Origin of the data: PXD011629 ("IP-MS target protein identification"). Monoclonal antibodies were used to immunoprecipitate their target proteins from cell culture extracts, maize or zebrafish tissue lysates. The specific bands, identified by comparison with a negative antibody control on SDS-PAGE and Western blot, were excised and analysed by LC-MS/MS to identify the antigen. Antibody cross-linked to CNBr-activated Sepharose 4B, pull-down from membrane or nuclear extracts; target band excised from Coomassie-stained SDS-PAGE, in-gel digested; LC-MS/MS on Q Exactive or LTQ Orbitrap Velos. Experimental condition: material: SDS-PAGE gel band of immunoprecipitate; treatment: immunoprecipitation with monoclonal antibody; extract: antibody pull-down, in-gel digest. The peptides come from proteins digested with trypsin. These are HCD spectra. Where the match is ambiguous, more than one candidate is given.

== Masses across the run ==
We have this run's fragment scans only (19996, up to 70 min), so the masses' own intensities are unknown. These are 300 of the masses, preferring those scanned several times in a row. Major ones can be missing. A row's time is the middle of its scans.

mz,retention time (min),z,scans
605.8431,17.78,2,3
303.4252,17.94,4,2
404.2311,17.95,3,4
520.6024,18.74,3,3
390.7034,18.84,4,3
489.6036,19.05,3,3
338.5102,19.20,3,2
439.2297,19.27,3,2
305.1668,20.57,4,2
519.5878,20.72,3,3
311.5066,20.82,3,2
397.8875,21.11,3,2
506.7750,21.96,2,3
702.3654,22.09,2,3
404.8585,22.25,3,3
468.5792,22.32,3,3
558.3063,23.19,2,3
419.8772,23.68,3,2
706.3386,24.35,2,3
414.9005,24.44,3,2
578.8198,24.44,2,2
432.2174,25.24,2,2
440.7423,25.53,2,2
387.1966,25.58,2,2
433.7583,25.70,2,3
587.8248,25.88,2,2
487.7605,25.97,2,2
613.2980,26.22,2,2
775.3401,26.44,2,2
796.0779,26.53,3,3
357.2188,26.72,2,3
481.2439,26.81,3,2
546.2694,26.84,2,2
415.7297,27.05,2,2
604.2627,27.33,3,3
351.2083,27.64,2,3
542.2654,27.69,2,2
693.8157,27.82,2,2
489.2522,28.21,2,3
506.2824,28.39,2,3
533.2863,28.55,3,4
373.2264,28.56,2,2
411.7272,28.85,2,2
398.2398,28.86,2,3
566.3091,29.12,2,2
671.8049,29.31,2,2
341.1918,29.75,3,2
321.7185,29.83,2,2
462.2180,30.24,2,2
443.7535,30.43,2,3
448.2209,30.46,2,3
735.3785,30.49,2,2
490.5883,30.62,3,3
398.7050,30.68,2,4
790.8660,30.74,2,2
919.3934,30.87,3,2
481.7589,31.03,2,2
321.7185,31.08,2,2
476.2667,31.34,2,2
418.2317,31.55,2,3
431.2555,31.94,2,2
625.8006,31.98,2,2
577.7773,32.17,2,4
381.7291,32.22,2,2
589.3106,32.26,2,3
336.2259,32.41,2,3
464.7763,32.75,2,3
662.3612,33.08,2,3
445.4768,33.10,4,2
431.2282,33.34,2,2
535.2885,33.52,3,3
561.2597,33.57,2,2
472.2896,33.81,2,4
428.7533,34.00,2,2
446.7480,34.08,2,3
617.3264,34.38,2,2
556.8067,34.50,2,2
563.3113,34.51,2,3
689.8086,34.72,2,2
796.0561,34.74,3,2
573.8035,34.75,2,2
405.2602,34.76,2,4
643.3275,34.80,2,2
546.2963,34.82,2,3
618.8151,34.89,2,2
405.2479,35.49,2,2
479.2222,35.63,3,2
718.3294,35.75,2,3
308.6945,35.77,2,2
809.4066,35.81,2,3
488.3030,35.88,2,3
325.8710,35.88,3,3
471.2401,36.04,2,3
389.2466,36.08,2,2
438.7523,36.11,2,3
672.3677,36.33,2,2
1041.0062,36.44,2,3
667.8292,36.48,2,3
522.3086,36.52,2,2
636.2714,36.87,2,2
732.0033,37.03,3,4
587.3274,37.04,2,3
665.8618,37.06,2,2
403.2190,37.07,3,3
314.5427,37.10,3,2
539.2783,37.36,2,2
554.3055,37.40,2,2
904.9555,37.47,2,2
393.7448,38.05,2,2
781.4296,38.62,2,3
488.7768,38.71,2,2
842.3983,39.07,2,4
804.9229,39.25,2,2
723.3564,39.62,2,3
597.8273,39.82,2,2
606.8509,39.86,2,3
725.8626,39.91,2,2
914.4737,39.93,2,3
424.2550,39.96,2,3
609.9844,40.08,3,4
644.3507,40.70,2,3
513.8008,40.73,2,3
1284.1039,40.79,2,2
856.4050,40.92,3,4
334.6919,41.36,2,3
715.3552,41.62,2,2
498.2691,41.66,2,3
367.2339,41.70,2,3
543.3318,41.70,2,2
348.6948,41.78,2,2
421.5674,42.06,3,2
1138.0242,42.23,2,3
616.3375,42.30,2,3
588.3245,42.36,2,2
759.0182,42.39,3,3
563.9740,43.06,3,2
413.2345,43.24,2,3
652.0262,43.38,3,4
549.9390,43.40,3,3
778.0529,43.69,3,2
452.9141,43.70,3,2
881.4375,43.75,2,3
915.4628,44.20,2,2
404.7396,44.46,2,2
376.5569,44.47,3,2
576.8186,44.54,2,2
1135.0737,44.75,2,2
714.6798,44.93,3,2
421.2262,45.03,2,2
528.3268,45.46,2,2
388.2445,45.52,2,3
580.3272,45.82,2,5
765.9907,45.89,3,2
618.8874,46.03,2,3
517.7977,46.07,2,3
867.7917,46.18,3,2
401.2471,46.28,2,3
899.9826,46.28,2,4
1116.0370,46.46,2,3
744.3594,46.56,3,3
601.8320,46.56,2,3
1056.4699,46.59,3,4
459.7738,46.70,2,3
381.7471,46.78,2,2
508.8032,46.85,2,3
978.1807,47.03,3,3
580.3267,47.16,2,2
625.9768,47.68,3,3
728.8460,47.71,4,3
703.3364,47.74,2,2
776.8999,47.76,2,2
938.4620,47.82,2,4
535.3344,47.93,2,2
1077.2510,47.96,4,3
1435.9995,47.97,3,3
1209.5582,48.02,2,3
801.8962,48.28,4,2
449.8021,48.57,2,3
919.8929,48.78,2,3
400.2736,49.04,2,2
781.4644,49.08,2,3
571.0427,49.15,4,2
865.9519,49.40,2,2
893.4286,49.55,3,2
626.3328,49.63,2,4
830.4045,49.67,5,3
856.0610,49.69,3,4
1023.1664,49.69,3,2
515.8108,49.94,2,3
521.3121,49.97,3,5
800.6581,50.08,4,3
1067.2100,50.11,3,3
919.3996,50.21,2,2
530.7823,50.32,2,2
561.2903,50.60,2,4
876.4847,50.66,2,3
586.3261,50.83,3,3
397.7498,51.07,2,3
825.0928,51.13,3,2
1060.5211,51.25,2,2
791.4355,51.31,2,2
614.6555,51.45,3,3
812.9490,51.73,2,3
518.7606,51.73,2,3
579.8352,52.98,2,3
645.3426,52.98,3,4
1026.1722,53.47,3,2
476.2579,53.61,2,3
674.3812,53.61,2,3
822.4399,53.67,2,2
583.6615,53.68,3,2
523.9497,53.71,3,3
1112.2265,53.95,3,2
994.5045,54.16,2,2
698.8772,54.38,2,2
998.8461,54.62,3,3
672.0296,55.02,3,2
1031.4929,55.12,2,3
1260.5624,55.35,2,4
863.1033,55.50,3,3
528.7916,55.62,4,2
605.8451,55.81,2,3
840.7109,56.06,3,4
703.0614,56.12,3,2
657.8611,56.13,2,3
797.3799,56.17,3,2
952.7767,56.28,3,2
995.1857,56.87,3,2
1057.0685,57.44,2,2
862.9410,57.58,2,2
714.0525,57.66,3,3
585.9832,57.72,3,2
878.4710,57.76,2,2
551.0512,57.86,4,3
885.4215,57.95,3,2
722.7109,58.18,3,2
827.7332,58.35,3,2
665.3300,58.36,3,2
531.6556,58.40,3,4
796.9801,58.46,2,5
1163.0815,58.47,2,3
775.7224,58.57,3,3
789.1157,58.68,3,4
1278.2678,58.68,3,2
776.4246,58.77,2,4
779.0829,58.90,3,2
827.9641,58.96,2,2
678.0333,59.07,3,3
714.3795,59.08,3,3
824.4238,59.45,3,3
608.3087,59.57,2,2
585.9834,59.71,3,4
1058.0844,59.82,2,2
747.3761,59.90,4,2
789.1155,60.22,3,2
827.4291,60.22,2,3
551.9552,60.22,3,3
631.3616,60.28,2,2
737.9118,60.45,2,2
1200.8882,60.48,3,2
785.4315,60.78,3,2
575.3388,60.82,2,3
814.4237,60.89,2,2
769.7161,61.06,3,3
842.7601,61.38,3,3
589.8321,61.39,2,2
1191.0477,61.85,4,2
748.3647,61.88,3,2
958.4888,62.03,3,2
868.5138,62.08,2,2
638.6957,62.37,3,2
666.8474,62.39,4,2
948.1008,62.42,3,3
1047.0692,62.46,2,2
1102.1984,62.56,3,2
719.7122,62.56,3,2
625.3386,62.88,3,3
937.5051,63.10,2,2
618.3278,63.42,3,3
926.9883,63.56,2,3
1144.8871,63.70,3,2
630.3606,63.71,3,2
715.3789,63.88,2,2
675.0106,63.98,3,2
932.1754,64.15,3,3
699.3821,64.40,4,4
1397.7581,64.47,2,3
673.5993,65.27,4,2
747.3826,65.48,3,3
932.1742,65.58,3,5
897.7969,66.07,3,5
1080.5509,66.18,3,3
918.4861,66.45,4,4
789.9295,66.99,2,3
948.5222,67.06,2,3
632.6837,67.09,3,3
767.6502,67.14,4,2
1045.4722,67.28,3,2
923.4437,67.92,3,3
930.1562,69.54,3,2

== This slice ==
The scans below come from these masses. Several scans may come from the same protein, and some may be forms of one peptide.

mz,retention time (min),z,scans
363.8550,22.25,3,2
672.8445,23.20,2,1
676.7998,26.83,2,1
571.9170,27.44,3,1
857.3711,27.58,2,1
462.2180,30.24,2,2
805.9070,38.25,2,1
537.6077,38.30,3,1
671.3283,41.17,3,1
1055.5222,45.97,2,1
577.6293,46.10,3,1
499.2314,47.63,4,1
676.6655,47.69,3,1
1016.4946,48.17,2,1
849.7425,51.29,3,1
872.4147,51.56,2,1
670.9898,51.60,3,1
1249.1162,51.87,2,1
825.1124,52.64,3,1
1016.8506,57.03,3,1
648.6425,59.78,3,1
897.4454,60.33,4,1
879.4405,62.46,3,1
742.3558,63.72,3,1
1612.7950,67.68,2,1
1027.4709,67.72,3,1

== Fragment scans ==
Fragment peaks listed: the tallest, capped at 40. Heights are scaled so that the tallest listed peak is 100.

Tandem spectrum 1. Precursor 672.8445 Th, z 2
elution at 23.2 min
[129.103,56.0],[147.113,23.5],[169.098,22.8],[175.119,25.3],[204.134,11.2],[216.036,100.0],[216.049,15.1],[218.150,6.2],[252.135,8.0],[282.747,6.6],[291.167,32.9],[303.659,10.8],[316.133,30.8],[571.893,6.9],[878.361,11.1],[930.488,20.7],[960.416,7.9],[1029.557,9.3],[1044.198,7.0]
Peak annotations: 147.11 -> y1, 204.13 -> y2, 291.17 -> y3, 930.49 -> y9, 1029.56 -> y10, 169.10 -> b2, 316.13 -> b3, 129.10 -> y1-H2O, 252.14 -> b3-CH4SO
Call: PAM[Oxidation]VEKGPEVSGK
Estimated probability: 99%

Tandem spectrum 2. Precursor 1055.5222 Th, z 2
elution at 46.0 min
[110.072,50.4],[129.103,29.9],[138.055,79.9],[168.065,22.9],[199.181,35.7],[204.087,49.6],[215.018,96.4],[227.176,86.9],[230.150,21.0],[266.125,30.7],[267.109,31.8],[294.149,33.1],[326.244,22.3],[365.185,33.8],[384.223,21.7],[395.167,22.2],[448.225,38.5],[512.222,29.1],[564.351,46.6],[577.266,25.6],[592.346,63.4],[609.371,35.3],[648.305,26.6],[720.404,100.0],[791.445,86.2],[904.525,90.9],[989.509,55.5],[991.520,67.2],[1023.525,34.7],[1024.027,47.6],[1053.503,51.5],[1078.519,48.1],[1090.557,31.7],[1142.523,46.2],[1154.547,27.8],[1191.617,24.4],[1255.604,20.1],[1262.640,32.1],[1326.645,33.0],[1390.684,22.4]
Peak annotations: 294.15 -> y2, 365.19 -> y3, 227.18 -> b2, 326.24 -> b3, 592.35 -> b5, 720.40 -> b6, 791.45 -> b7, 904.53 -> b8, 129.10 -> y1-H2O, 230.15 -> y2-CH4SO, 1142.52 -> y10-CH4SO, 1255.60 -> y11-CH4SO, 1326.65 -> y12-CH4SO, 199.18 -> a2, 564.35 -> a5, 1023.53 -> precursor-CH4SO^2, 395.17 -> internal-EHQ, 110.07 -> H immonium, 1024.03 -> precursor-CH4SO^2 13C
Call: LLVEHQAISFMLAEM[Dioxidation]AM[Oxidation]K
Estimated probability: 20%
Runners-up: LLVEHQAISFM[Oxidation]LAEMAM[Dioxidation]K - 10%; LLVEHQAISFM[Oxidation]LAEM[Dioxidation]AMK - 10%; anything else - 60%

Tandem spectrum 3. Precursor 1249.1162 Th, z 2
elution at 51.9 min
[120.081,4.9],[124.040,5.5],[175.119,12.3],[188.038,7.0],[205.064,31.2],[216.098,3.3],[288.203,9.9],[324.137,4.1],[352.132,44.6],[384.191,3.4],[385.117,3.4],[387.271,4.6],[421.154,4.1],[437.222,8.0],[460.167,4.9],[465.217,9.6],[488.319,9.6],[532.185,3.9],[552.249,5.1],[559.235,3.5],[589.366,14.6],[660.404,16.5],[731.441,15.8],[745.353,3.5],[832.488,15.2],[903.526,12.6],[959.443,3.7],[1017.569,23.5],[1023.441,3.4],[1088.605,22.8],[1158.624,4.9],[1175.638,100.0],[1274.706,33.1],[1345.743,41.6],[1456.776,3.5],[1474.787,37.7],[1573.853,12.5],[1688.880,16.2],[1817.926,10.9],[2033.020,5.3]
Peak annotations: 175.12 -> y1, 288.20 -> y2, 387.27 -> y3, 488.32 -> y4, 589.37 -> y5, 660.40 -> y6, 731.44 -> y7, 832.49 -> y8, 903.53 -> y9, 1017.57 -> y10, 1088.61 -> y11, 1175.64 -> y12, 1274.71 -> y13, 1345.74 -> y14, 1474.79 -> y15, 1573.85 -> y16, 1688.88 -> y17, 1817.93 -> y18, 2033.02 -> y20, 205.06 -> b2, 352.13 -> b3, 465.22 -> b4, 552.25 -> b5, 1023.44 -> b9, 1456.78 -> y15-H2O, 745.35 -> b7-CH4SO, 959.44 -> b9-CH4SO, 324.14 -> a3, 437.22 -> a4, 216.10 -> internal-SQ, 460.17 -> internal-SQED, 120.08 -> F immonium
Call: GM[Oxidation]FLSQEDVEAVSANATAATTVLR
Estimated probability: 99%

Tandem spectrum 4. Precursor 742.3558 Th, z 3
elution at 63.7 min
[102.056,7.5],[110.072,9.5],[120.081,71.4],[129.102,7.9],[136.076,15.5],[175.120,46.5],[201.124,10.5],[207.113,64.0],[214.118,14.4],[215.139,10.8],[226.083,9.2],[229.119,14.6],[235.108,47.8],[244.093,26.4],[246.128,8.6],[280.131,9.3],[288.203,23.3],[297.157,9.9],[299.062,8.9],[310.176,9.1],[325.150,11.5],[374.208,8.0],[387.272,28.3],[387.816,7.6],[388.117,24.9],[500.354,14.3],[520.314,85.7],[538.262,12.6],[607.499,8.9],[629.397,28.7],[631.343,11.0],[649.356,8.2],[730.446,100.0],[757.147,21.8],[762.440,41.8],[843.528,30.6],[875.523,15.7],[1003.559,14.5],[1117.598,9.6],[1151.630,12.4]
Peak annotations: 175.12 -> y1, 288.20 -> y2, 387.27 -> y3, 500.35 -> y4, 629.40 -> y5, 730.45 -> y6, 843.53 -> y7, 1003.56 -> y8, 1117.60 -> y9, 244.09 -> b2, 226.08 -> b2-H2O, 325.15 -> b3-H2O, 538.26 -> b5-H2O, 102.06 -> a1, 201.12 -> internal-VE-CO, 214.12 -> internal-NV, 215.14 -> internal-IT, 229.12 -> internal-VE, 120.08 -> F immonium
Call: ENVNVEEM[Oxidation]FNC[Carbamidomethyl]ITELVLR
Estimated probability: 99%

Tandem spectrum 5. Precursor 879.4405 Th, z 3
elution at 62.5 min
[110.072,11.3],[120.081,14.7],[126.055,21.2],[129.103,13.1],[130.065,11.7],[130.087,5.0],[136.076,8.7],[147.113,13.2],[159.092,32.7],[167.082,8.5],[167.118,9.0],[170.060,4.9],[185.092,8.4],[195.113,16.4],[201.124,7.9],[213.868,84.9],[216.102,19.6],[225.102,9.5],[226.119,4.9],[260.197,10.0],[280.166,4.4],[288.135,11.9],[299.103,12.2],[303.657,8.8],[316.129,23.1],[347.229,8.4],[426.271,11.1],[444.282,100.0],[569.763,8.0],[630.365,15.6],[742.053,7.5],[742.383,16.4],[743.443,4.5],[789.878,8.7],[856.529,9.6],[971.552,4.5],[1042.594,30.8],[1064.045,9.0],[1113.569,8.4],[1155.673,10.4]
Peak annotations: -
Call: no peptide assigned

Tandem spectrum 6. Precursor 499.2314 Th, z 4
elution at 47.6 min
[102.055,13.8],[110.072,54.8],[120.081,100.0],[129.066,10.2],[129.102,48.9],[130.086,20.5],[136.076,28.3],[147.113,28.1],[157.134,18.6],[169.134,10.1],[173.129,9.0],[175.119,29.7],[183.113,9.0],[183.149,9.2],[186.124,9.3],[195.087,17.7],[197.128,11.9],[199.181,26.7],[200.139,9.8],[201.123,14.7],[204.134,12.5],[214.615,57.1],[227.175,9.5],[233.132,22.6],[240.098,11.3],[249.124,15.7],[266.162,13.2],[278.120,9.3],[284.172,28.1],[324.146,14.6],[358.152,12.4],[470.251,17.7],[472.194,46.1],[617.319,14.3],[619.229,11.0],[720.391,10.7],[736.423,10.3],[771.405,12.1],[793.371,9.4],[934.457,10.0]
Peak annotations: 147.11 -> y1, 284.17 -> y2, 470.25 -> y3, 617.32 -> y4, 934.46 -> y7, 195.09 -> b2, 358.15 -> b3, 472.19 -> b4, 619.23 -> b5, 129.10 -> y1-H2O, 130.09 -> y1-NH3, 266.16 -> y2-H2O, 324.15 -> internal-WH, 102.06 -> E immonium, 110.07 -> H immonium, 120.08 -> F immonium, 136.08 -> Y immonium
Call: HGYNM[Oxidation]EQALGM[Oxidation]LFWHK
Estimated probability: 99%

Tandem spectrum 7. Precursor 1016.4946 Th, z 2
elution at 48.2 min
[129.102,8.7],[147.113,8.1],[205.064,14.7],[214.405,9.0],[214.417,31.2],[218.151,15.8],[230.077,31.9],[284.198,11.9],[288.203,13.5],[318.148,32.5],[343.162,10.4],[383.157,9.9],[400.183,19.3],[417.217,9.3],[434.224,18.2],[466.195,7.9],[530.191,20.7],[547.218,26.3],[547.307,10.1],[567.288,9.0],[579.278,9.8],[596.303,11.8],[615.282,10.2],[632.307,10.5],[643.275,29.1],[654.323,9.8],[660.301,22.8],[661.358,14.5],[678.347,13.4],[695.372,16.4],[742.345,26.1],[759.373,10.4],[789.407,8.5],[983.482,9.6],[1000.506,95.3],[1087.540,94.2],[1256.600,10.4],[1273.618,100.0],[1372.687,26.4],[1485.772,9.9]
Peak annotations: 147.11 -> y1, 218.15 -> y2, 434.22 -> y4, 547.31 -> y5, 661.36 -> y6, 789.41 -> y7, 1000.51 -> y9, 1087.54 -> y10, 1273.62 -> y11, 1372.69 -> y12, 1485.77 -> y13, 230.08 -> b2, 343.16 -> b3, 400.18 -> b4, 547.22 -> b5, 660.30 -> b6, 759.37 -> b7, 129.10 -> y1-H2O, 983.48 -> y9-NH3, 1256.60 -> y11-NH3, 383.16 -> b4-NH3, 530.19 -> b5-NH3, 596.30 -> b6-CH4SO, 643.28 -> b6-NH3, 695.37 -> b7-CH4SO, 742.35 -> b7-NH3, 632.31 -> a6, 205.06 -> internal-GM[Oxidation], 318.15 -> internal-LGM[Oxidation], 417.22 -> internal-GM[Oxidation]LV, 567.29 -> internal-PNQNL, 654.32 -> internal-PNQNLS
Call: DNLGM[Oxidation]LVWSPNQNLSEAK
Estimated probability: 99%

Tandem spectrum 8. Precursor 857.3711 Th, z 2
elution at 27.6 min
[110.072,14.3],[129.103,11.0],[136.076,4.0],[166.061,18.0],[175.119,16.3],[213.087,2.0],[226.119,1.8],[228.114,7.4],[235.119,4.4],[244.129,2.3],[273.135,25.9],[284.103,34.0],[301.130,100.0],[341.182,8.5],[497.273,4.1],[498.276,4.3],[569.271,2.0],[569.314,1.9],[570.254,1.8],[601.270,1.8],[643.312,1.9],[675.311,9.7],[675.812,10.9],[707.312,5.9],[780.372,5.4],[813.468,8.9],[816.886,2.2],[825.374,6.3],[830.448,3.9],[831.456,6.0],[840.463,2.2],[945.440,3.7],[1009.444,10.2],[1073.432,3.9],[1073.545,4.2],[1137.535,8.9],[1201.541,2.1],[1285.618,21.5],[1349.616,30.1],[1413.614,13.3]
Peak annotations: 175.12 -> y1, 1073.43 -> y9, 1201.54 -> y10, 601.27 -> y10^2, 1413.61 -> y12, 707.31 -> y12^2, 301.13 -> b2, 780.37 -> y6-CH4SO, 1009.44 -> y9-CH4SO, 1137.54 -> y10-CH4SO, 569.27 -> y10-CH4SO^2, 1349.62 -> y12-CH4SO, 675.31 -> y12-CH4SO^2, 273.14 -> a2, 825.37 -> precursor-CH4SO^2, 213.09 -> internal-PD, 235.12 -> internal-HP, 244.13 -> internal-DK, 341.18 -> internal-PDK, 570.25 -> internal-PDKGGD, 110.07 -> H immonium, 136.08 -> Y immonium, 675.81 -> y12-CH4SO^2 13C
Call: YHPDKGGDEVM[Oxidation]FM[Oxidation]R
Estimated probability: 90%

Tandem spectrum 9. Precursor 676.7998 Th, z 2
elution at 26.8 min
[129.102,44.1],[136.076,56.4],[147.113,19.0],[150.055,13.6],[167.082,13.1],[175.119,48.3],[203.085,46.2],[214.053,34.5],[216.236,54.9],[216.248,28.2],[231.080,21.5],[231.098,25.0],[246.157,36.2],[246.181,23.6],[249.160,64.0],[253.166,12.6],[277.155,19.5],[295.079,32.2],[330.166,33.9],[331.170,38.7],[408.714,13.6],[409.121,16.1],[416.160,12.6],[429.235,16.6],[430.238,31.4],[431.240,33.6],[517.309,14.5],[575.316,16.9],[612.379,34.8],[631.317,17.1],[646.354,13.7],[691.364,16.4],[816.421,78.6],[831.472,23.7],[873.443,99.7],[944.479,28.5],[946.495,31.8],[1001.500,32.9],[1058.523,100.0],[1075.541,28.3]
Peak annotations: 175.12 -> y1, 246.16 -> y2, 575.32 -> y5, 816.42 -> y8, 408.71 -> y8^2, 873.44 -> y9, 944.48 -> y10, 1001.50 -> y11, 1058.52 -> y12, 295.08 -> b2, 409.12 -> b4, 231.08 -> b2-CH4SO, 416.16 -> b5-CH4SO, 330.17 -> internal-SLE
Call: M[Oxidation]M[Oxidation]GGAGPGSSLEAR
Estimated probability: 99%

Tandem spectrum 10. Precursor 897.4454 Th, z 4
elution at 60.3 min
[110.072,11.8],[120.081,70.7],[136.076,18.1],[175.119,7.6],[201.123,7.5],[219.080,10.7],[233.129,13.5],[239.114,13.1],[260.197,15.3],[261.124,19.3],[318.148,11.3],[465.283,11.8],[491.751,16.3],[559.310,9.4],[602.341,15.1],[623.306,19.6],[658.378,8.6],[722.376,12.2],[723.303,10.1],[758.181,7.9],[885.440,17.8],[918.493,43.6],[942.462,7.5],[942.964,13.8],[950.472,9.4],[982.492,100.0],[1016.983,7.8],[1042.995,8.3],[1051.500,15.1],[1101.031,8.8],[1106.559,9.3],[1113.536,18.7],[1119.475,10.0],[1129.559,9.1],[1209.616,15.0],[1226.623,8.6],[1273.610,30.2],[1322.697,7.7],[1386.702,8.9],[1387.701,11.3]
Peak annotations: 260.20 -> y2, 623.31 -> y5, 722.38 -> y6, 885.44 -> y7, 982.49 -> y8, 491.75 -> y8^2, 1129.56 -> y9, 1273.61 -> y11, 1386.70 -> y12, 239.11 -> b2, 465.28 -> b4, 602.34 -> b5, 1106.56 -> b9, 942.46 -> b15^2, 1051.50 -> b17^2, 1101.03 -> b18^2, 559.31 -> y5-CH4SO, 658.38 -> y6-CH4SO, 918.49 -> y8-CH4SO, 1209.62 -> y11-CH4SO, 1322.70 -> y12-CH4SO, 1043.00 -> b17-NH3^2, 201.12 -> internal-VT, 219.08 -> internal-M[Oxidation]A, 233.13 -> internal-PY-CO, 261.12 -> internal-PY, 318.15 -> internal-VM[Oxidation]A, 723.30 -> internal-PYVTM[Oxidation]D, 110.07 -> H immonium, 120.08 -> F immonium, 136.08 -> Y immonium, 942.96 -> b15^2 13C, 1387.70 -> y12 13C
Call: HTLLHFLEDEKYEEVM[Oxidation]AVLGSFPYVTM[Oxidation]DIK
Estimated probability: 90%

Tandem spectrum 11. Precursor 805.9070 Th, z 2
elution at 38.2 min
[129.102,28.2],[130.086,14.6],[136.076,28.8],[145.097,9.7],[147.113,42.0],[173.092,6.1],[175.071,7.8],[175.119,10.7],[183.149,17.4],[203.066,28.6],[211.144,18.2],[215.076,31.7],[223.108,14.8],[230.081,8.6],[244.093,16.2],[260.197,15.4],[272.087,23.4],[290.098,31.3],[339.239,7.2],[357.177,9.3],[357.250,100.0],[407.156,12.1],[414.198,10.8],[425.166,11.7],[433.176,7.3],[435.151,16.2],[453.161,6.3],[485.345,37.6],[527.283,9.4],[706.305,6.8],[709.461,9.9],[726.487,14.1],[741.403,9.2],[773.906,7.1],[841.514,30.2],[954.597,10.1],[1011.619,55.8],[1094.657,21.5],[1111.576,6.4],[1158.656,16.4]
Peak annotations: 147.11 -> y1, 260.20 -> y2, 357.25 -> y3, 485.35 -> y4, 726.49 -> y6, 841.51 -> y7, 954.60 -> y8, 1011.62 -> y9, 1158.66 -> y10, 203.07 -> b2, 290.10 -> b3, 453.16 -> b4, 129.10 -> y1-H2O, 130.09 -> y1-NH3, 339.24 -> y3-H2O, 709.46 -> y6-NH3, 1094.66 -> y10-CH4SO, 272.09 -> b3-H2O, 435.15 -> b4-H2O, 706.31 -> b7-CH4SO, 175.07 -> a2, 425.17 -> a4, 773.91 -> precursor-CH4SO^2, 183.15 -> internal-PL-CO, 211.14 -> internal-PL, 244.09 -> internal-DQ, 357.18 -> internal-LDQ, 414.20 -> internal-GLDQ, 433.18 -> internal-M[Oxidation]GLD, 136.08 -> Y immonium
Call: SDSYM[Oxidation]GLDQIKPLK
Estimated probability: 99%

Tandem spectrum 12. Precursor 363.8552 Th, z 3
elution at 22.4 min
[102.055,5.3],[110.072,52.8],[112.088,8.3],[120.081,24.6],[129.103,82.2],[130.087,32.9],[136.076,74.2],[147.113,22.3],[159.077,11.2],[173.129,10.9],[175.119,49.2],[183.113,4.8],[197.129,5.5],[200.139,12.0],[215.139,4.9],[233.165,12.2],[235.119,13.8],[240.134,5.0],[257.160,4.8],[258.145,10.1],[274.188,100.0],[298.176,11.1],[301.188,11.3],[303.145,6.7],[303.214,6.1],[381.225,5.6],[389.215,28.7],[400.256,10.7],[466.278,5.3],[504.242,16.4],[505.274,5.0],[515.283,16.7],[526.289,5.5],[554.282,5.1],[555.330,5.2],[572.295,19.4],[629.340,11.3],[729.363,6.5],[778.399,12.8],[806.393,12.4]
Peak annotations: 175.12 -> y1, 274.19 -> y2, 389.22 -> y3, 504.24 -> y4, 200.14 -> b2, 301.19 -> b3, 400.26 -> b4, 515.28 -> b5, 258.15 -> b5^2, 257.16 -> y2-NH3, 183.11 -> b2-NH3, 112.09 -> R-NH3 immonium
Call: KATVDADDVR
Estimated probability: 99%

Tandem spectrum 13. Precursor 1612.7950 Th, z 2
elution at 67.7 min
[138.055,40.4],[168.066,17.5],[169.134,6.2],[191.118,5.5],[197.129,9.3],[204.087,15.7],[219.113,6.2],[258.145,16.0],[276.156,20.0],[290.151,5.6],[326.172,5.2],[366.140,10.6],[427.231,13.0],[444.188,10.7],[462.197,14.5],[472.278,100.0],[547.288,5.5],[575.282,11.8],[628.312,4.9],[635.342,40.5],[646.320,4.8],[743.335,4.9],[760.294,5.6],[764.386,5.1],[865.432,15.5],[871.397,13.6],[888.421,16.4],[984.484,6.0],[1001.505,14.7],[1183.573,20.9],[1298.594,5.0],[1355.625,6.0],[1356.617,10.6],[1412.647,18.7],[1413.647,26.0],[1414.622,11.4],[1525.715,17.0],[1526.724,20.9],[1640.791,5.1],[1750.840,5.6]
Peak annotations: 276.16 -> y2, 472.28 -> y4, 635.34 -> y5, 764.39 -> y6, 865.43 -> y7, 1183.57 -> y10, 1298.59 -> y11, 1355.63 -> y12, 1412.65 -> y13, 1525.72 -> y14, 219.11 -> b2, 290.15 -> b3, 462.20 -> b5, 575.28 -> b6, 646.32 -> b7, 888.42 -> b9, 1001.51 -> b10, 258.15 -> y2-H2O, 444.19 -> b5-H2O, 628.31 -> b7-H2O, 743.34 -> b8-NH3, 871.40 -> b9-NH3, 984.48 -> b10-NH3, 191.12 -> a2, 547.29 -> a6, 169.13 -> internal-PV-CO, 197.13 -> internal-PV, 326.17 -> internal-PVE, 427.23 -> internal-IANQ, 1413.65 -> y13 13C, 1526.72 -> y14 13C
Call: AFAGDIANQLATDAVQILGGN[Deamidated]GFNTEYPVEK
Estimated probability: 98%

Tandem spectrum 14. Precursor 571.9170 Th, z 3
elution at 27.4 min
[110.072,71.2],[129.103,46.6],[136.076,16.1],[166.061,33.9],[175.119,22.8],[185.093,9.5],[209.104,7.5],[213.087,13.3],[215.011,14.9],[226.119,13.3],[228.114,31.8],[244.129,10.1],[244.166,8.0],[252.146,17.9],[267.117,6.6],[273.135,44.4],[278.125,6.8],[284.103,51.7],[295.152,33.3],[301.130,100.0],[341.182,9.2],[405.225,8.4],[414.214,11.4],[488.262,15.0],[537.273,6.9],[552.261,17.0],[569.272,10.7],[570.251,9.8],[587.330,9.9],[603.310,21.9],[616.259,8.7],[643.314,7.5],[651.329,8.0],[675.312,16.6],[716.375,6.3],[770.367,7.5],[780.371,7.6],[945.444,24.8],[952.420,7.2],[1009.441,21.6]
Peak annotations: 175.12 -> y1, 616.26 -> y4, 301.13 -> b2, 405.23 -> y3-CH4SO, 552.26 -> y4-CH4SO, 651.33 -> y5-CH4SO, 780.37 -> y6-CH4SO, 952.42 -> y8-CH4SO, 1009.44 -> y9-CH4SO, 273.14 -> a2, 341.18 -> internal-PDK, 570.25 -> internal-PDKGGD, 110.07 -> H immonium, 136.08 -> Y immonium
Call: YHPDKGGDEVM[Oxidation]FM[Oxidation]R
Estimated probability: 60%
Runners-up: anything else - 40%

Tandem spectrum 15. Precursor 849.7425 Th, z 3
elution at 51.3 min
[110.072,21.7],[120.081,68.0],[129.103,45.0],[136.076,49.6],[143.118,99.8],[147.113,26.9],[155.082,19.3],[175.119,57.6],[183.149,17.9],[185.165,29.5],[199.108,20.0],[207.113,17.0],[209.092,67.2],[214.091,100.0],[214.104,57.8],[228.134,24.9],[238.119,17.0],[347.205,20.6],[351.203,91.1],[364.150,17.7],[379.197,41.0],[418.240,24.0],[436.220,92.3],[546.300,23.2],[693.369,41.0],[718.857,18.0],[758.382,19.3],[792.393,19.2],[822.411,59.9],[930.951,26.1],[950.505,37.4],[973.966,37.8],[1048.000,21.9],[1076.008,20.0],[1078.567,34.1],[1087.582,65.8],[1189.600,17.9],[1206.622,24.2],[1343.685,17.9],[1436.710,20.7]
Peak annotations: 175.12 -> y1, 347.21 -> y3, 418.24 -> y4, 546.30 -> y5, 693.37 -> y6, 822.41 -> y7, 950.51 -> y8, 1078.57 -> y9, 1206.62 -> y10, 1436.71 -> y12, 718.86 -> y12^2, 792.39 -> y13^2, 973.97 -> y16^2, 1076.01 -> y18^2, 1189.60 -> y10-NH3, 209.09 -> b2-H2O, 379.20 -> b4-H2O, 436.22 -> b5-H2O, 199.11 -> a2, 155.08 -> internal-PG, 228.13 -> internal-GLG, 364.15 -> internal-SFE, 120.08 -> F immonium
Call: EPGLGFSFEFTEQQKEFQATAR
Estimated probability: 99%

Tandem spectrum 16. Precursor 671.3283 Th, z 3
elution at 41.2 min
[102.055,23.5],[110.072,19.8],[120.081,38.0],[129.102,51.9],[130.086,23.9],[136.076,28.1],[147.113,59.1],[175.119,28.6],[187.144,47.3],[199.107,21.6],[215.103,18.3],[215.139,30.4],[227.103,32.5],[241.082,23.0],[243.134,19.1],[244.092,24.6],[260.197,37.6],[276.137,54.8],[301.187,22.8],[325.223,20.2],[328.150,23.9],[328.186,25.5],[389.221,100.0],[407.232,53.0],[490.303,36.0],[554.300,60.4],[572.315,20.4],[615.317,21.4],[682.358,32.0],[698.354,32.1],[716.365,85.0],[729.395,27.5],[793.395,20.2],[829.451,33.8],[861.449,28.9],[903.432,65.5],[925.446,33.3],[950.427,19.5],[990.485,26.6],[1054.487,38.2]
Peak annotations: 147.11 -> y1, 260.20 -> y2, 407.23 -> y3, 554.30 -> y4, 682.36 -> y5, 925.45 -> y7, 1054.49 -> y8, 276.14 -> b2, 389.22 -> b3, 615.32 -> b5, 716.37 -> b6, 829.45 -> b7, 129.10 -> y1-H2O, 130.09 -> y1-NH3, 490.30 -> y4-CH4SO, 793.40 -> y6-NH3, 861.45 -> y7-CH4SO, 990.49 -> y8-CH4SO, 325.22 -> b3-CH4SO, 698.35 -> b6-H2O, 187.14 -> internal-TL-CO, 199.11 -> internal-PE-CO, 215.14 -> internal-TL, 227.10 -> internal-PE, 243.13 -> internal-LE, 244.09 -> internal-DQ, 328.15 -> internal-PET, 102.06 -> E immonium, 120.08 -> F immonium
Call: M[Oxidation]KIPETLEEDQQFM[Oxidation]LK
Estimated probability: 99%

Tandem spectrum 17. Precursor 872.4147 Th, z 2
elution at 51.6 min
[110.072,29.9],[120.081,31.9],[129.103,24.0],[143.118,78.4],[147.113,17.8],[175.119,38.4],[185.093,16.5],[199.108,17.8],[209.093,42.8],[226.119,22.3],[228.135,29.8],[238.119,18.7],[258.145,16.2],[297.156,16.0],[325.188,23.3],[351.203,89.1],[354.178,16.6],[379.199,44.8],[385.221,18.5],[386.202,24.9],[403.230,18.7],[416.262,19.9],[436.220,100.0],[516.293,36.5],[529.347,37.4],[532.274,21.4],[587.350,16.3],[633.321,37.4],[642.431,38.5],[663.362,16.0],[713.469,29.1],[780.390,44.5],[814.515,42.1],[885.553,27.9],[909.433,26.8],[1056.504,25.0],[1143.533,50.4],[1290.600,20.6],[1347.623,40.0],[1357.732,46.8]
Against scan 15, this peptide measures about 803.39 Da lighter. Moved by the same mass: scan 15's y8 to 147.11 (y1 here), y10 to 403.23 (y3 here), y12 to 633.32 (y5 here).
Peak annotations: 147.11 -> y1, 403.23 -> y3, 532.27 -> y4, 633.32 -> y5, 780.39 -> y6, 909.43 -> y7, 1056.50 -> y8, 1143.53 -> y9, 1290.60 -> y10, 1347.62 -> y11, 129.10 -> y1-H2O, 258.15 -> y2-NH3, 385.22 -> y3-H2O, 386.20 -> y3-NH3, 209.09 -> b2-H2O, 379.20 -> b4-H2O, 436.22 -> b5-H2O, 199.11 -> a2, 228.14 -> internal-GLG, 325.19 -> internal-PGLG, 120.08 -> F immonium
Call: EPGLGFSFEFTEQQK
Estimated probability: 99%

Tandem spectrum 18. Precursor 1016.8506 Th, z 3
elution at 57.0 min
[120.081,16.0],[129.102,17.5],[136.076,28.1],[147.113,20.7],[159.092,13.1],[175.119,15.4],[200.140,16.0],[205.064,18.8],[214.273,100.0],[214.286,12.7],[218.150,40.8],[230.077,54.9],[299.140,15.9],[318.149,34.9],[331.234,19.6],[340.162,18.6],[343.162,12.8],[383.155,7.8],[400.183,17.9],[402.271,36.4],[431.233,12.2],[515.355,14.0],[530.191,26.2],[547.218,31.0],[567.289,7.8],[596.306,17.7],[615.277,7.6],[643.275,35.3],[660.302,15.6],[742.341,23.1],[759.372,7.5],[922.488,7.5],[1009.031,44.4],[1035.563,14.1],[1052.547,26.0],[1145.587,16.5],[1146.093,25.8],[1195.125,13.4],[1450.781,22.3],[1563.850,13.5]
Against scan 7, the neutral mass is about 1016.56 Da heavier. The peaks in common include that scan's b2, b3, b4, b5, b6, b7, y1 and y2. Moved by the same mass: scan 7's y4 to 1450.78 (y13 here), y5 to 1563.85 (y14 here).
Peak annotations: 147.11 -> y1, 218.15 -> y2, 331.23 -> y3, 402.27 -> y4, 515.36 -> y5, 922.49 -> y8, 1035.56 -> y9, 1450.78 -> y13, 1563.85 -> y14, 1009.03 -> y18^2, 1052.55 -> y19^2, 1145.59 -> y20^2, 1195.13 -> y21^2, 230.08 -> b2, 343.16 -> b3, 400.18 -> b4, 547.22 -> b5, 660.30 -> b6, 759.37 -> b7, 129.10 -> y1-H2O, 200.14 -> y2-H2O, 383.16 -> b4-NH3, 530.19 -> b5-NH3, 596.31 -> b6-CH4SO, 643.28 -> b6-NH3, 742.34 -> b7-NH3, 205.06 -> internal-GM[Oxidation], 318.15 -> internal-LGM[Oxidation], 340.16 -> internal-PNQ, 431.23 -> internal-LGM[Oxidation]L, 567.29 -> internal-PNQNL, 136.08 -> Y immonium, 159.09 -> W immonium, 1146.09 -> y20^2 13C
Call: DNLGM[Oxidation]LVWSPNQNLSEAKLDEYIAIAK
Estimated probability: 99%

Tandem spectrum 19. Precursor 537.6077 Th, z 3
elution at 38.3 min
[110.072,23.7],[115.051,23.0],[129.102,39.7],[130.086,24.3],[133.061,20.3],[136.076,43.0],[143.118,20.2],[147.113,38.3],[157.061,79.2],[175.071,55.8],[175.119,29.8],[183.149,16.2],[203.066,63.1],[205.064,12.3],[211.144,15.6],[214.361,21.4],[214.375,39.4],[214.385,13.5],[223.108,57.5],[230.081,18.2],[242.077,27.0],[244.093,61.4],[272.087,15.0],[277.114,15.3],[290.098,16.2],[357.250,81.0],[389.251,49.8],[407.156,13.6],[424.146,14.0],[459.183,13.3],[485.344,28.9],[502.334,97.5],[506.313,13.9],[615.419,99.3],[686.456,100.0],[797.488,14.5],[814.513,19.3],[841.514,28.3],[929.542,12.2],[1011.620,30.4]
Same neutral mass as scan 11, in a different charge state and at about the same time. Shared peaks include that scan's b2, b3, y1, y3, y4, y7 and y9.
Peak annotations: 147.11 -> y1, 357.25 -> y3, 485.34 -> y4, 841.51 -> y7, 1011.62 -> y9, 506.31 -> y9^2, 203.07 -> b2, 290.10 -> b3, 129.10 -> y1-H2O, 130.09 -> y1-NH3, 272.09 -> b3-H2O, 175.07 -> a2, 136.08 -> Y immonium
Call: SDSYM[Oxidation]GLDQIKPLK
Estimated probability: 99%

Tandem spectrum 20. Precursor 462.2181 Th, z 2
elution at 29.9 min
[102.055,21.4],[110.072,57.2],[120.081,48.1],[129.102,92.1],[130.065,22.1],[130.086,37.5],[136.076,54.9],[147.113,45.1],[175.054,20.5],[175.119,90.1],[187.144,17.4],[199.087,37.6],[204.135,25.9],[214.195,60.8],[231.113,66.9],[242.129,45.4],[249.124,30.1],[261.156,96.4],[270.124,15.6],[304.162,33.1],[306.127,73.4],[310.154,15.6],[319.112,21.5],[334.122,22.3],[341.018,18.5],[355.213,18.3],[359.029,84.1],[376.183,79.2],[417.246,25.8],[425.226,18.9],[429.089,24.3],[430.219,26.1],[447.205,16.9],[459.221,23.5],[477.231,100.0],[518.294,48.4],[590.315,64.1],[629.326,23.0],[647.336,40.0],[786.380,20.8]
Peak annotations: 147.11 -> y1, 204.14 -> y2, 261.16 -> y3, 376.18 -> y4, 477.23 -> y5, 590.32 -> y6, 334.12 -> b2, 447.21 -> b3, 129.10 -> y1-H2O, 130.09 -> y1-NH3, 459.22 -> y5-H2O, 270.12 -> b2-CH4SO, 306.13 -> a2, 430.22 -> precursor-CH4SO^2
Call: M[Oxidation]WITN[Deamidated]GGK
Estimated probability: 90%
Runners-up: MW[Oxidation]ITN[Deamidated]GGK - 10%

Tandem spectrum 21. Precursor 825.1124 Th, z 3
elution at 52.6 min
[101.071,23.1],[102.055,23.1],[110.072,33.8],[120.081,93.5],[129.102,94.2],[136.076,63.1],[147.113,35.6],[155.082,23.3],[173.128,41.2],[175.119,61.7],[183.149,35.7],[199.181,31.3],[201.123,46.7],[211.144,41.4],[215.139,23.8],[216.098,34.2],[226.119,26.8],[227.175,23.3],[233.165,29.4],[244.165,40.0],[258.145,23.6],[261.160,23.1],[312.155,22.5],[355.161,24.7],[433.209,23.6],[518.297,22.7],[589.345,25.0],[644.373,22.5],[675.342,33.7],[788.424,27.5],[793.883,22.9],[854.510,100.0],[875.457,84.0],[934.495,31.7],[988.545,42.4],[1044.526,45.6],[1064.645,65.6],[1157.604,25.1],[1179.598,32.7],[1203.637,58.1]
Peak annotations: 175.12 -> y1, 675.34 -> y5, 788.42 -> y6, 875.46 -> y7, 988.55 -> y8, 1203.64 -> y10, 1044.53 -> b10, 1157.60 -> b11, 312.16 -> b3-H2O, 102.06 -> a1, 101.07 -> Q immonium
Call: ESLKAELGTDLLSQLSLEDQKR
Estimated probability: 90%

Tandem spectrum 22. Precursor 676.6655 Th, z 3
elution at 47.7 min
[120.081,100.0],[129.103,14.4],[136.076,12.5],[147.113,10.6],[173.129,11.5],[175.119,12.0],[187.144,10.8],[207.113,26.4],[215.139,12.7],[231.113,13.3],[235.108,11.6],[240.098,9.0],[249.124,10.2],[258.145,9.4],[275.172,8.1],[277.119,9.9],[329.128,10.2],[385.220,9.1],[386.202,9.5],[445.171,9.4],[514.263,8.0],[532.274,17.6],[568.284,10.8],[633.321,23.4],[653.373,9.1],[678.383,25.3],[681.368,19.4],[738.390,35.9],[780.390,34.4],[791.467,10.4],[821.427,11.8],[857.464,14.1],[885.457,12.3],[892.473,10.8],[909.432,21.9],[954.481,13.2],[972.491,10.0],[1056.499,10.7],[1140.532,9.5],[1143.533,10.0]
Against scan 17, this peptide measures about 284.16 Da heavier. Recurring here: scan 17's y1, y4, y5, y6, y7, y8 and y9.
Peak annotations: 147.11 -> y1, 275.17 -> y2, 532.27 -> y4, 633.32 -> y5, 780.39 -> y6, 909.43 -> y7, 1056.50 -> y8, 1143.53 -> y9, 568.28 -> b5, 681.37 -> b6, 738.39 -> b7, 885.46 -> b8, 972.49 -> b9, 129.10 -> y1-H2O, 258.15 -> y2-NH3, 385.22 -> y3-H2O, 386.20 -> y3-NH3, 514.26 -> y4-H2O, 954.48 -> b9-H2O, 653.37 -> a6, 857.46 -> a8, 207.11 -> internal-FS-CO, 231.11 -> internal-FT-H2O, 235.11 -> internal-FS, 249.12 -> internal-FT, 277.12 -> internal-FE, 120.08 -> F immonium
Call: QREPGLGFSFEFTEQQK
Estimated probability: 98%

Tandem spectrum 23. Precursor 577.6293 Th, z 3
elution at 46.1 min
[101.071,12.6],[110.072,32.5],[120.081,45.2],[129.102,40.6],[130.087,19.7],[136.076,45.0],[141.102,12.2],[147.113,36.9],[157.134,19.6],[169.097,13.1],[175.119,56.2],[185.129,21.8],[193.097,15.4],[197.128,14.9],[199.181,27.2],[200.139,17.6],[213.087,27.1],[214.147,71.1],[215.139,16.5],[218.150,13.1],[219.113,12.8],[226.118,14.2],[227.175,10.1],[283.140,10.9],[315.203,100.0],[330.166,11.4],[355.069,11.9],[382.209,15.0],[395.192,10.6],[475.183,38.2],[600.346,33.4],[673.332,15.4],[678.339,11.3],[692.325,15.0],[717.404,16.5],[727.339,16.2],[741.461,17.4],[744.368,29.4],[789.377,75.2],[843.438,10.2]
Peak annotations: 147.11 -> y1, 218.15 -> y2, 315.20 -> y3, 692.33 -> y6, 789.38 -> y7, 395.19 -> y7^2, 382.21 -> b4, 673.33 -> b6, 744.37 -> b7, 843.44 -> b8, 130.09 -> y1-NH3, 200.14 -> y2-H2O, 727.34 -> b7-NH3, 129.10 -> a2, 141.10 -> internal-PA-CO, 169.10 -> internal-PA, 197.13 -> internal-VP, 213.09 -> internal-PD, 226.12 -> internal-PQ, 283.14 -> internal-GPQ, 475.18 -> internal-PDFD, 101.07 -> Q immonium, 120.08 -> F immonium, 136.08 -> Y immonium
Call: VGPQYQAVVPDFDPAK
Estimated probability: 99%

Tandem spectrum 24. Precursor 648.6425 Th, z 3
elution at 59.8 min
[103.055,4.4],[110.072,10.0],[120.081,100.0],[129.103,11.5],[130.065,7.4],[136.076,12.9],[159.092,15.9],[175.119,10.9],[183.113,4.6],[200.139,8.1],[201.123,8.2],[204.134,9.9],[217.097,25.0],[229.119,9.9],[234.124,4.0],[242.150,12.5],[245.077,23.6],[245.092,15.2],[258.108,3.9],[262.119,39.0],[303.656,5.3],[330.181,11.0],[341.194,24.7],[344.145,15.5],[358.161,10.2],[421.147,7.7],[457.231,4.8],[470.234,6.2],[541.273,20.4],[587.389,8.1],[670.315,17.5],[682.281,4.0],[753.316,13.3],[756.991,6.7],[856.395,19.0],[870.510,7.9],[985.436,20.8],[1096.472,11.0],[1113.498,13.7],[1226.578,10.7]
Peak annotations: 204.13 -> y2, 341.19 -> y3, 470.23 -> y4, 541.27 -> y5, 670.32 -> y6, 856.40 -> y7, 985.44 -> y8, 1113.50 -> y9, 1226.58 -> y10, 262.12 -> b2, 129.10 -> y1-H2O, 1096.47 -> y9-NH3, 245.09 -> b2-NH3, 234.12 -> a2, 201.12 -> internal-ID-CO, 229.12 -> internal-ID, 242.15 -> internal-LQ, 245.08 -> internal-DE, 258.11 -> internal-QE, 344.15 -> internal-DEV, 358.16 -> internal-IDE, 457.23 -> internal-IDEV, 110.07 -> H immonium, 120.08 -> F immonium, 159.09 -> W immonium
Call: FNIDEVLQEWEAEHGK
Estimated probability: 99%

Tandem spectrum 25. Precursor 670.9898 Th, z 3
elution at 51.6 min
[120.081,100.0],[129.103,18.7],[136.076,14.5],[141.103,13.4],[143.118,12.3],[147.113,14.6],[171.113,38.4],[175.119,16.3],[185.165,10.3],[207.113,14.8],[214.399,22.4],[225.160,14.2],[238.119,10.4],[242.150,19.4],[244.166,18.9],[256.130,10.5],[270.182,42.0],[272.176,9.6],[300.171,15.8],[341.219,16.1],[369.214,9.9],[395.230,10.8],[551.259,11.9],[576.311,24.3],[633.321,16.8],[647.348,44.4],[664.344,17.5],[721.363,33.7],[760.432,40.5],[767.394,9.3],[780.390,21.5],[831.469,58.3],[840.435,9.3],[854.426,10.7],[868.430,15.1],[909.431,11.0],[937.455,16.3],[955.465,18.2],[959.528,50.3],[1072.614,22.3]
Against scan 22, this peptide measures about 17.03 Da lighter. Shared peaks include scan 22's y1, y5, y6 and y7. Shifted by that mass: that scan's b5 to 551.26, b6 to 664.34, b7 to 721.36, b8 to 868.43, b9 to 955.47.
Peak annotations: 147.11 -> y1, 633.32 -> y5, 780.39 -> y6, 909.43 -> y7, 551.26 -> b5, 664.34 -> b6, 721.36 -> b7, 868.43 -> b8, 955.47 -> b9, 129.10 -> y1-H2O, 937.46 -> b9-H2O, 840.44 -> a8, 120.08 -> F immonium
Call: [Gln->pyro-Glu]-QREPGLGFSFEFTEQQK
Estimated probability: 99%

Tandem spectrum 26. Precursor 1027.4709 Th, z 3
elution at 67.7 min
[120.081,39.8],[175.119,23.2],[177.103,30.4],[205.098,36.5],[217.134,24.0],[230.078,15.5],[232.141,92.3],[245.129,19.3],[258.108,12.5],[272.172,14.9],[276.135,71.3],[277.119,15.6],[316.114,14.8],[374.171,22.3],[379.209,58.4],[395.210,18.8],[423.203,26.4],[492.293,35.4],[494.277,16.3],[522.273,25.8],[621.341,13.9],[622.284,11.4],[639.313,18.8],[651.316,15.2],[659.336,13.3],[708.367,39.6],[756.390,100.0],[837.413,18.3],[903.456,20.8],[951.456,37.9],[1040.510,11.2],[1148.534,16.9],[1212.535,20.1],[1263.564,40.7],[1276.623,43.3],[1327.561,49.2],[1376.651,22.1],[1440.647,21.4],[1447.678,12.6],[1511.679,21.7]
Peak annotations: 175.12 -> y1, 232.14 -> y2, 379.21 -> y3, 492.29 -> y4, 621.34 -> y5, 708.37 -> y6, 837.41 -> y7, 951.46 -> y8, 1212.54 -> y10, 1327.56 -> y11, 1440.65 -> y12, 1511.68 -> y13, 205.10 -> b2, 276.14 -> b3, 423.20 -> b4, 522.27 -> b5, 651.32 -> b6, 1040.51 -> b9, 1148.53 -> y10-CH4SO, 1263.56 -> y11-CH4SO, 1376.65 -> y12-CH4SO, 1447.68 -> y13-CH4SO, 177.10 -> a2, 395.21 -> a4, 494.28 -> a5, 230.08 -> internal-DN, 258.11 -> internal-DAA, 277.12 -> internal-EF, 316.11 -> internal-AED, 120.08 -> F immonium
Call: GFAFVEFELAEDAAAAIDNM[Oxidation]NESELFGR picked at isotope +1
Estimated probability: 99%

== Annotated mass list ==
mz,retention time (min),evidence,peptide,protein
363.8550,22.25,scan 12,KATVDADDVR,TAF9
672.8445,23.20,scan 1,PAM[Oxidation]VEKGPEVSGK,RCOR1
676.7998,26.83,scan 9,M[Oxidation]M[Oxidation]GGAGPGSSLEAR,WIZ
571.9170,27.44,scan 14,YHPDKGGDEVM[Oxidation]FM[Oxidation]R (uncertain),"SEC63, if the peptide is right"
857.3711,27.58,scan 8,YHPDKGGDEVM[Oxidation]FM[Oxidation]R,SEC63
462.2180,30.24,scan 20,M[Oxidation]WITN[Deamidated]GGK (site uncertain),ACADM
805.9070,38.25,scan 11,SDSYM[Oxidation]GLDQIKPLK,SEC63
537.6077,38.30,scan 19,SDSYM[Oxidation]GLDQIKPLK,SEC63
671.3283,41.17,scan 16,M[Oxidation]KIPETLEEDQQFM[Oxidation]LK,SEC63
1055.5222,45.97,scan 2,LLVEHQAISFMLAEM[Dioxidation]AM[Oxidation]K (only a guess),"ACADM, if the peptide is right"
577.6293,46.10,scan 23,VGPQYQAVVPDFDPAK,RCOR1
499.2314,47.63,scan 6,HGYNM[Oxidation]EQALGM[Oxidation]LFWHK,RCOR1
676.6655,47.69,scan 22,QREPGLGFSFEFTEQQK,ACADM
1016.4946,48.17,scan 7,DNLGM[Oxidation]LVWSPNQNLSEAK,RCOR1
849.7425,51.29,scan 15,EPGLGFSFEFTEQQKEFQATAR,ACADM
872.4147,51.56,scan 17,EPGLGFSFEFTEQQK,ACADM
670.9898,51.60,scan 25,[Gln->pyro-Glu]-QREPGLGFSFEFTEQQK,ACADM
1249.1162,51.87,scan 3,GM[Oxidation]FLSQEDVEAVSANATAATTVLR,RCOR1
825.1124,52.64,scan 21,ESLKAELGTDLLSQLSLEDQKR,SMC3
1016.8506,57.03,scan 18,DNLGM[Oxidation]LVWSPNQNLSEAKLDEYIAIAK,RCOR1
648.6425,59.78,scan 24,FNIDEVLQEWEAEHGK,RCOR1
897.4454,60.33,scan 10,HTLLHFLEDEKYEEVM[Oxidation]AVLGSFPYVTM[Oxidation]DIK,SEC63
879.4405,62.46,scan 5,not assigned,-
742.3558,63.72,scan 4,ENVNVEEM[Oxidation]FNC[Carbamidomethyl]ITELVLR,RAB35
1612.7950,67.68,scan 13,AFAGDIANQLATDAVQILGGN[Deamidated]GFNTEYPVEK,ACADM
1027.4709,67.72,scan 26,GFAFVEFELAEDAAAAIDNM[Oxidation]NESELFGR picked at isotope +1,PPIE

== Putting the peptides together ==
- Scans 1, 3, 6, 7, 18, 23 and 24: 7 peptides of REST corepressor 1 (RCOR1, Q9UKL0, Homo sapiens). These scans cover residues 2-14, 107-122, 131-157, 160-175, 316-339 and 431-446 of its 485 residues.
- Scans 8, 10, 11, 16 and 19: 4 peptides of Translocation protein SEC63 homolog (SEC63, Q9UGP8, Homo sapiens). These scans cover residues 131-144, 312-327, 421-450 and 700-713 of its 760 residues. Scan 14 may belong here too.
- Scans 13, 15, 17, 20, 22 and 25: 5 peptides of Medium-chain specific acyl-CoA dehydrogenase, mitochondrial (ACADM, P11310, Homo sapiens). These scans cover residues 30-53, 190-197 and 359-389 of its 421 residues. Scan 2 may belong here too.